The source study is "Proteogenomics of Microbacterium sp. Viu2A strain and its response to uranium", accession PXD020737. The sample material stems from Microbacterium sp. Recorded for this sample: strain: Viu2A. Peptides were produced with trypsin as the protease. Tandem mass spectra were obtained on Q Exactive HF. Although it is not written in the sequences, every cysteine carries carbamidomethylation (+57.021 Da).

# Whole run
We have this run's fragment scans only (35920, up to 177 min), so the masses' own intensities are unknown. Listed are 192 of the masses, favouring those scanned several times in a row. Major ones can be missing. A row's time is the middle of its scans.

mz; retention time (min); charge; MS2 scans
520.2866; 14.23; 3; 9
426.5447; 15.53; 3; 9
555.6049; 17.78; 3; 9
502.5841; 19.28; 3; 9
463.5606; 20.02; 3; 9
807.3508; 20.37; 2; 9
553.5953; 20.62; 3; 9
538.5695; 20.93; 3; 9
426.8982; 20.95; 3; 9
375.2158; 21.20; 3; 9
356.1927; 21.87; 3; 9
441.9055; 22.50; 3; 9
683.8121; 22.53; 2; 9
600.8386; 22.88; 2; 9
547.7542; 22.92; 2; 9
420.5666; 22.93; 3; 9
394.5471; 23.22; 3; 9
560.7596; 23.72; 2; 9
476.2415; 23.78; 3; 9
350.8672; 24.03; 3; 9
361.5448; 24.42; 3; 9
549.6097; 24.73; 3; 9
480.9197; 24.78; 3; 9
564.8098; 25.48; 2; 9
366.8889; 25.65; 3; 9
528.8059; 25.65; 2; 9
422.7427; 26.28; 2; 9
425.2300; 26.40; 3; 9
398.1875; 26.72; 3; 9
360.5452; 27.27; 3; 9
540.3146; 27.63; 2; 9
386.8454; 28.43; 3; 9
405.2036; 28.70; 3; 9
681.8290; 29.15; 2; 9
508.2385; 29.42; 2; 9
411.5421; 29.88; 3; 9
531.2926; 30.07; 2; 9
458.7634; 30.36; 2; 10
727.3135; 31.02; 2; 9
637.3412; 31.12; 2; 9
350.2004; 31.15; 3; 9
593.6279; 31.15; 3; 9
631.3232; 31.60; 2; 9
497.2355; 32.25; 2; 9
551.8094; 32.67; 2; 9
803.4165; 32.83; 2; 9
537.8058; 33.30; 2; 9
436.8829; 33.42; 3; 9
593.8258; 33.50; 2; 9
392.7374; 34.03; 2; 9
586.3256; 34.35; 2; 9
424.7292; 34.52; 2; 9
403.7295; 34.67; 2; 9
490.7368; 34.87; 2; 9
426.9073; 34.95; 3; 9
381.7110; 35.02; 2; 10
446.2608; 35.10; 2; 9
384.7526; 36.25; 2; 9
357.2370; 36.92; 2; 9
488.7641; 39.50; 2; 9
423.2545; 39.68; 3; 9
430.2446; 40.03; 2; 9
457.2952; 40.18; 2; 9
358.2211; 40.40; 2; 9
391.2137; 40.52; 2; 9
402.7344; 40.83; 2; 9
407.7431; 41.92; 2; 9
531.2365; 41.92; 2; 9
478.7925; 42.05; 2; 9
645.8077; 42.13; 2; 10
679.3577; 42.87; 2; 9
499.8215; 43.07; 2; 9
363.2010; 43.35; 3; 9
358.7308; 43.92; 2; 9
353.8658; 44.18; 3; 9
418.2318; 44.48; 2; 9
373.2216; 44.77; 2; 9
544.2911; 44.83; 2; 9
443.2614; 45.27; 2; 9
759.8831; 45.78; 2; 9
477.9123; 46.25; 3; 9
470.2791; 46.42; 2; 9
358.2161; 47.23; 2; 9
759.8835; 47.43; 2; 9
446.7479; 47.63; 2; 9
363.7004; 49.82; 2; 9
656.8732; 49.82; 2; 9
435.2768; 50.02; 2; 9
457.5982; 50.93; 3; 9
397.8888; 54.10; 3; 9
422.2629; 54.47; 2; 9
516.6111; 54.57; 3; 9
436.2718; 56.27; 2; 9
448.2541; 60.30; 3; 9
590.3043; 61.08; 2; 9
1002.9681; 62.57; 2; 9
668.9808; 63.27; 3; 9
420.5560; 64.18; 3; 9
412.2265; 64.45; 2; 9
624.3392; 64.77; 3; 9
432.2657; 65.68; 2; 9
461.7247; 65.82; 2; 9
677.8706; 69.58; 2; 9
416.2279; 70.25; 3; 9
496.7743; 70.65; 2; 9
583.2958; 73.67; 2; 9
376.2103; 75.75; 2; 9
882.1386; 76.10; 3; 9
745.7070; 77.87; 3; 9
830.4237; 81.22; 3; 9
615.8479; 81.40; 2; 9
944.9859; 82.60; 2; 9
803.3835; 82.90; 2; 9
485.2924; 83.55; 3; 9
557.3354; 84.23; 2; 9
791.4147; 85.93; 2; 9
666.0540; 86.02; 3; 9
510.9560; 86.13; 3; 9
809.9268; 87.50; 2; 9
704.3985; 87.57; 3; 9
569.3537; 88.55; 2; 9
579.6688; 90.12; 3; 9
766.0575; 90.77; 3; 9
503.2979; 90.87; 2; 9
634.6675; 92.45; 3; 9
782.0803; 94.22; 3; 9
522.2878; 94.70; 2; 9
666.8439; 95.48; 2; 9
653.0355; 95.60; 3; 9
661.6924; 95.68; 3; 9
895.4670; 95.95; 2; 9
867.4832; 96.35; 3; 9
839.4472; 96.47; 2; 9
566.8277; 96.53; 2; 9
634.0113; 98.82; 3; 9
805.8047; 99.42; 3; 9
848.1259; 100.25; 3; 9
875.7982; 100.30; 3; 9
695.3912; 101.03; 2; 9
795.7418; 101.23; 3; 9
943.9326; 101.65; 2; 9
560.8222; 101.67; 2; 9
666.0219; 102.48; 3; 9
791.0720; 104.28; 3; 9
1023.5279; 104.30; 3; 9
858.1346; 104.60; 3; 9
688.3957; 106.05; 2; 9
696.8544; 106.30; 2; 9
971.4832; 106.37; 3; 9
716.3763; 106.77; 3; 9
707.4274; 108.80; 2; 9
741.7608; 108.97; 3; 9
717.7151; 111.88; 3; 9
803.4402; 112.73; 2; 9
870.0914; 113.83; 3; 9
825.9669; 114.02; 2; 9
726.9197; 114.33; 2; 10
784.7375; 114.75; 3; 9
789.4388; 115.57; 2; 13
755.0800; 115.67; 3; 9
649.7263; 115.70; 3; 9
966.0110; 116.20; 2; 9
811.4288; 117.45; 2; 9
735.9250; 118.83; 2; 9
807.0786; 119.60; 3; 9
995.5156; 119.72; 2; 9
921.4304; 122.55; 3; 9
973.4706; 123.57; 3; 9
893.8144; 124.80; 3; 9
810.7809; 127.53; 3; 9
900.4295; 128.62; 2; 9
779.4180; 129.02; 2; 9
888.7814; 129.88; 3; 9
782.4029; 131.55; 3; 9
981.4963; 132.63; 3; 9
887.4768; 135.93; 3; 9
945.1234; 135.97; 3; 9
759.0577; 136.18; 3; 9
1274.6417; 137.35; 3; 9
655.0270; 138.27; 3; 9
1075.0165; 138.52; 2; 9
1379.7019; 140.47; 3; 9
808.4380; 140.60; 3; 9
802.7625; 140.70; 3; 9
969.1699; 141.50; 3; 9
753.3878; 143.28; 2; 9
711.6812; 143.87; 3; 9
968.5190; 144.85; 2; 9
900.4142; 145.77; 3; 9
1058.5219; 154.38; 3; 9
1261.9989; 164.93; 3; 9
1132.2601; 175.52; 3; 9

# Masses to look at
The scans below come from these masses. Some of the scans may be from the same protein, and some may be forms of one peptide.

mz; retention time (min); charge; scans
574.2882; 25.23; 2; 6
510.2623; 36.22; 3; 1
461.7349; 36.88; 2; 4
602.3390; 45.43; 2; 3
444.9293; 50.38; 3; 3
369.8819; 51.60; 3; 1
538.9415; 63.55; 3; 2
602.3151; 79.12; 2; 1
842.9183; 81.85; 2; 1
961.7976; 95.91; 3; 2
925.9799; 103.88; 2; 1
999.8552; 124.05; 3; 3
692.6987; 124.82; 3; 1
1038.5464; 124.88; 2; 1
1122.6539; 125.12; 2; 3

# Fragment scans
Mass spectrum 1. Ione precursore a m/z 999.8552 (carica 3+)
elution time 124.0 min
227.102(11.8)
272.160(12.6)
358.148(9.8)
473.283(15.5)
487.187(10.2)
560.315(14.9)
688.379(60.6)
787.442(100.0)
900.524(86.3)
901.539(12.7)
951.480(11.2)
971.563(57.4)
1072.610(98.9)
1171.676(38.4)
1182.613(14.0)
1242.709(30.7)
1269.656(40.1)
Peptide call: TVAAGPGPDRFLSPEMEAVTALVQSGAVAR
P(correct): 90%
From: Histidine ammonia-lyase (hutH, A0AAD3ZXZ2, Microbacterium maritypicum)
Fragment matches: 227.102 [internal PE] | 272.160 [b3] | 473.283 [y5] | 487.187 [internal PEME] | 560.315 [y6] | 688.379 [y7] | 787.442 [y8] | 900.524 [y9] | 971.563 [y10] | 1072.610 [y11] | 1171.676 [y12] | 1242.709 [y13] | 1269.656 [b13]

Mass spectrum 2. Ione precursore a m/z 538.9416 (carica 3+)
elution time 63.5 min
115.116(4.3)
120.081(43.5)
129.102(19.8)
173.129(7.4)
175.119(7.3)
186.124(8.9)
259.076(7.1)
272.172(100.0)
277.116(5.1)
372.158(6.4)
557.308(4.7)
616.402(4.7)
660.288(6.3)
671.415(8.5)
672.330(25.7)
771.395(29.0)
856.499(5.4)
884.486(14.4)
Peptide call: DATRLDVLASDADPR
P(correct): 99%
From: AAA family ATPase (F6W70_10435, A0AAD3X890, Microbacterium maritypicum)
Fragment matches: 175.119 [y1] | 272.172 [y2] | 557.308 [b5] | 660.288 [y6] | 672.330 [b6] | 771.395 [b7] | 884.486 [b8]

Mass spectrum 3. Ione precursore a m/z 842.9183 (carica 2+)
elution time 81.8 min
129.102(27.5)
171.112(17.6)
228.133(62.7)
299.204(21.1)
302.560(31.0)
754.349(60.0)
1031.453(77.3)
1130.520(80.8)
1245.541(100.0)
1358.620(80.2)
Peptide call: GIGVLDVNYGGSTGYGR
P(correct): 90%
From: S9 family peptidase (F6W70_15520, A0AAD3X423, Microbacterium maritypicum)
Fragment matches: 171.112 [b2] | 228.133 [b3] | 754.349 [y8] | 1031.453 [y10] | 1130.520 [y11] | 1245.541 [y12] | 1358.620 [y13]

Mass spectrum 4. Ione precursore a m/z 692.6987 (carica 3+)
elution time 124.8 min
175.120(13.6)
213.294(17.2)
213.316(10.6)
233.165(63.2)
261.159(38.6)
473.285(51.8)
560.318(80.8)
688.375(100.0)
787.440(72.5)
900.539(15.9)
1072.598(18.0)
Against scan 1, the neutral mass is about 921.47 Da lighter. The peaks in common include scan 1's y5, y6, y7, y8, y9 and y11.
Peptide call: FLSPEMEAVTALVQSGAVAR
P(correct): 90%
From: Histidine ammonia-lyase (hutH, A0AAD3ZXZ2, Microbacterium maritypicum)
Fragment matches: 175.120 [y1] | 233.165 [a2] | 261.159 [b2] | 473.285 [y5] | 560.318 [y6] | 688.375 [y7] | 787.440 [y8] | 900.539 [y9] | 1072.598 [y11]

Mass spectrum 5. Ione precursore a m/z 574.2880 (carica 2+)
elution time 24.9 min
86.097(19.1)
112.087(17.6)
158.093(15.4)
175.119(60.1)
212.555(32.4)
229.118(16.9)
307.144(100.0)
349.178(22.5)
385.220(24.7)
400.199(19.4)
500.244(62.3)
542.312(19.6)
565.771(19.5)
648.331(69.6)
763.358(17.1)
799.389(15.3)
Peptide call: RLDDLGESSR
P(correct): 90%
From: AAA family ATPase (F6W70_10435, A0AAD3X890, Microbacterium maritypicum)
Fragment matches: 86.097 [imm. L/I] | 112.087 [imm. R-NH3] | 158.093 [y1-NH3] | 175.119 [y1] | 229.118 [internal LD] | 349.178 [y3] | 385.220 [b3] | 400.199 [b7++] | 500.244 [b4] | 565.771 [precursor-NH3++] | 648.331 [y6] | 763.358 [y7] | 799.389 [b7]

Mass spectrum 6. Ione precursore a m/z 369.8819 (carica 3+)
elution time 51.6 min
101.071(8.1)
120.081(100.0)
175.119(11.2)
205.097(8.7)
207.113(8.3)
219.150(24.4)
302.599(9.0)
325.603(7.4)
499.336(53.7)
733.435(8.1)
Peptide call: VFGASFPVKR
P(correct): 90%
From: DUF262 domain-containing protein (PWF71_07480, A0AAJ5VE26, Microbacterium maritypicum)
Fragment matches: 120.081 [imm. F] | 175.119 [y1] | 205.097 [internal FG] | 219.150 [a2] | 499.336 [y4] | 733.435 [y6]

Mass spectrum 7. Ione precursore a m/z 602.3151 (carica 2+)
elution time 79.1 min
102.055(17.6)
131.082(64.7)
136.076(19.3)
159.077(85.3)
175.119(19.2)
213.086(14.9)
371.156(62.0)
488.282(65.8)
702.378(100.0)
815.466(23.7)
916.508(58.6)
Peptide call: SAETIVDALER
P(correct): 99%
From: S9 family peptidase (F6W70_15520, A0AAD3X423, Microbacterium maritypicum)
Fragment matches: 102.055 [imm. E] | 131.082 [a2] | 159.077 [b2] | 175.119 [y1] | 371.156 [b4-H2O] | 488.282 [y4] | 702.378 [y6] | 815.466 [y7] | 916.508 [y8]

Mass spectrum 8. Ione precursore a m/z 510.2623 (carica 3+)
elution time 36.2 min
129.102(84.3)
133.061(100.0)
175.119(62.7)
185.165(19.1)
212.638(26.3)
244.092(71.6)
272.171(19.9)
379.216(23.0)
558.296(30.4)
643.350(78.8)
Peptide call: DQGIATADSERPLR
P(correct): 90%
From: UDP-glucose 4-epimerase (MLI01_29230, A0A4Y4B8C2, Microbacterium maritypicum)
Fragment matches: 175.119 [y1] | 244.092 [b2] | 379.216 [y6++] | 558.296 [y10++] | 643.350 [y12++]

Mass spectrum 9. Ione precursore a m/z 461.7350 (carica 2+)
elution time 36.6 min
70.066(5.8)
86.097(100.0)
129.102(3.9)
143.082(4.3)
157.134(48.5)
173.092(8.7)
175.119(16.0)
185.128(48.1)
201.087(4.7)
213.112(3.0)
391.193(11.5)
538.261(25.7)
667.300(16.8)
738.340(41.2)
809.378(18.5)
Peptide call: LAAEFSER
P(correct): 99%
From: Threonine ammonia-lyase (ilvA, A0ACD4B3C6, Microbacterium maritypicum)
Fragment matches: 86.097 [imm. L/I] | 143.082 [internal AA] | 157.134 [a2] | 173.092 [internal AE-CO] | 175.119 [y1] | 185.128 [b2] | 201.087 [internal AE] | 391.193 [y3] | 538.261 [y4] | 667.300 [y5] | 738.340 [y6] | 809.378 [y7]

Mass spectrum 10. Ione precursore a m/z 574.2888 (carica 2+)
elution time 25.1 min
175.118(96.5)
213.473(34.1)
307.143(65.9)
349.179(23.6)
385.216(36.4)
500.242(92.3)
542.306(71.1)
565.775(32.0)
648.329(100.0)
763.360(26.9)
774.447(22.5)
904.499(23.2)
The same precursor as scan 5 and at about the same time. Shared peaks include that scan's b3, b4, y1, y3, y6 and y7.
Peptide call: RLDDLGESSR
P(correct): 90%
From: AAA family ATPase (F6W70_10435, A0AAD3X890, Microbacterium maritypicum)
Fragment matches: 175.118 [y1] | 349.179 [y3] | 385.216 [b3] | 500.242 [b4] | 565.775 [precursor-NH3++] | 648.329 [y6] | 763.360 [y7]

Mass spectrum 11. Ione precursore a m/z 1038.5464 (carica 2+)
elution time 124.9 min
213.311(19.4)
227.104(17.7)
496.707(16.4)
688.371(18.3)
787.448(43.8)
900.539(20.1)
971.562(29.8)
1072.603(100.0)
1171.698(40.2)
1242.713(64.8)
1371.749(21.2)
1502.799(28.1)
Same neutral mass as scan 4, in a different charge state and at about the same time. Recurring here: scan 4's y7, y8, y9 and y11.
Peptide call: FLSPEMEAVTALVQSGAVAR
P(correct): 90%
From: Histidine ammonia-lyase (hutH, A0AAD3ZXZ2, Microbacterium maritypicum)
Fragment matches: 227.104 [internal PE] | 688.371 [y7] | 787.448 [y8] | 900.539 [y9] | 971.562 [y10] | 1072.603 [y11] | 1171.698 [y12] | 1242.713 [y13] | 1371.749 [y14] | 1502.799 [y15]

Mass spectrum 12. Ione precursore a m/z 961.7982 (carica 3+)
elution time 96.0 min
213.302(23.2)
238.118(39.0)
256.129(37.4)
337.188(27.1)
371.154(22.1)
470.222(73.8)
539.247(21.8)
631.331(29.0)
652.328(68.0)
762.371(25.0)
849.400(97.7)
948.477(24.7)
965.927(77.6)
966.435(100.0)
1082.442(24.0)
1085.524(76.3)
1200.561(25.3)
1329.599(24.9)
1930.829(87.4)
Peptide call: LAVPASVDSIPSSAMQEDHVSMGWAAAR
P(correct): 90%
From: Histidine ammonia-lyase (hutH, A0AAD3ZXZ2, Microbacterium maritypicum)
Fragment matches: 238.118 [internal PAS-H2O] | 256.129 [internal PAS] | 470.222 [internal PASVD] | 631.331 [y6] | 762.371 [y7] | 849.400 [y8] | 948.477 [y9] | 965.927 [y18++] | 966.435 [y18++ M+1] | 1085.524 [y10] | 1200.561 [y11] | 1329.599 [y12] | 1930.829 [y18]

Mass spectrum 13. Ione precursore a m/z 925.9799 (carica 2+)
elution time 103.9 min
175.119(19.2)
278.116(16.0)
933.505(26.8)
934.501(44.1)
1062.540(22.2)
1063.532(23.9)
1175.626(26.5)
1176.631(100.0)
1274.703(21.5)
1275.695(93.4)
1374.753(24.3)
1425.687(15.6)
Peptide call: GYGAEVVLEGETVATSLR
P(correct): 90%
From: Threonine ammonia-lyase (ilvA, A0ACD4B3C6, Microbacterium maritypicum)
Fragment matches: 175.119 [y1] | 278.116 [b3] | 933.505 [y9] | 1062.540 [y10] | 1175.626 [y11] | 1274.703 [y12]

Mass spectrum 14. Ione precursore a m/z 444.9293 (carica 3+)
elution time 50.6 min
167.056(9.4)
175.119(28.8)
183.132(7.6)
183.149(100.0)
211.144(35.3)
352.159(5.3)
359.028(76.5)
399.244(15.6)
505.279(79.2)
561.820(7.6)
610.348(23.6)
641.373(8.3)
Peptide call: IPLPDRPGQLAR
P(correct): 99%
From: Threonine ammonia-lyase (ilvA, A0ACD4B3C6, Microbacterium maritypicum)
Fragment matches: 175.119 [y1] | 183.149 [a2] | 211.144 [b2] | 399.244 [y7++] | 505.279 [y9++] | 561.820 [y10++] | 610.348 [y11++] | 641.373 [y6]

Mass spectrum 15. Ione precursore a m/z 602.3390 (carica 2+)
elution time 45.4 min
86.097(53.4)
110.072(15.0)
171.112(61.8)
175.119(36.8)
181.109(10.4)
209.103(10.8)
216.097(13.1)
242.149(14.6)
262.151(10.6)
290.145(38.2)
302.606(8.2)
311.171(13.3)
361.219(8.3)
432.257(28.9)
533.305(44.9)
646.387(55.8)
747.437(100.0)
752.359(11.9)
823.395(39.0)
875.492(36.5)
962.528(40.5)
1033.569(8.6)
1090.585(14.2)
Peptide call: unidentified

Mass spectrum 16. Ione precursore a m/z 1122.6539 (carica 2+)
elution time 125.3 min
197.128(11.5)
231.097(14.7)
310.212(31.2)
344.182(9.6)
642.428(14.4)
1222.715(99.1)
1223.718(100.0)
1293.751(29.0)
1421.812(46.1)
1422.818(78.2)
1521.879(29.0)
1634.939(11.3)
Peptide call: TELAPVLVGAAPLSPADVVAVVR
P(correct): 90%
From: Histidine ammonia-lyase (hutH, A0AAD3ZXZ2, Microbacterium maritypicum)
Fragment matches: 197.128 [internal PV] | 231.097 [b2] | 310.212 [internal PVL] | 344.182 [b3] | 642.428 [y6] | 1222.715 [y12] | 1223.718 [y12 M+1] | 1293.751 [y13] | 1421.812 [y15] | 1422.818 [y15 M+1]

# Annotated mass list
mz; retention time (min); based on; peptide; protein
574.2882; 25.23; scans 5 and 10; RLDDLGESSR; AAA family ATPase (A0AAD3X890)
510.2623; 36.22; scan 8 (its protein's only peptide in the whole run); DQGIATADSERPLR; UDP-glucose 4-epimerase (A0A4Y4B8C2) (rests on one peptide)
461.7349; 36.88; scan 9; LAAEFSER; ilvA
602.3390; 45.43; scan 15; unknown; -
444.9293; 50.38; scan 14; IPLPDRPGQLAR; ilvA
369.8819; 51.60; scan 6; VFGASFPVKR; DUF262 domain-containing protein (A0AAJ5VE26)
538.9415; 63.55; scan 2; DATRLDVLASDADPR; AAA family ATPase (A0AAD3X890)
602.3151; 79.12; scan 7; SAETIVDALER; S9 family peptidase (A0AAD3X423)
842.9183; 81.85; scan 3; GIGVLDVNYGGSTGYGR; S9 family peptidase (A0AAD3X423)
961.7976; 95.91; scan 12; LAVPASVDSIPSSAMQEDHVSMGWAAAR; hutH
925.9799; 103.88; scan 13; GYGAEVVLEGETVATSLR; ilvA
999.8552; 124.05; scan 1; TVAAGPGPDRFLSPEMEAVTALVQSGAVAR; hutH
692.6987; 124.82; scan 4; FLSPEMEAVTALVQSGAVAR; hutH
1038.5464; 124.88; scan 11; FLSPEMEAVTALVQSGAVAR; hutH
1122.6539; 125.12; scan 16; TELAPVLVGAAPLSPADVVAVVR; hutH

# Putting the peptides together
- Scans 1, 4, 11, 12 and 16: 4 peptides of Histidine ammonia-lyase (hutH, A0AAD3ZXZ2, Microbacterium maritypicum). These scans cover residues 2-24, 404-431 and 476-505 of its 513 residues.
- Scans 2, 5 and 10: 2 peptides of AAA family ATPase (F6W70_10435, A0AAD3X890, Microbacterium maritypicum). These scans cover residues 243-252 and 397-411 of its 565 residues.
- Scans 3 and 7: 2 peptides of S9 family peptidase (F6W70_15520, A0AAD3X423, Microbacterium maritypicum). These scans cover residues 426-442 and 601-611 of its 626 residues.
- Scans 9, 13 and 14: 3 peptides of Threonine ammonia-lyase (ilvA, A0ACD4B3C6, Microbacterium maritypicum). These scans cover residues 115-140 and 336-347 of its 409 residues.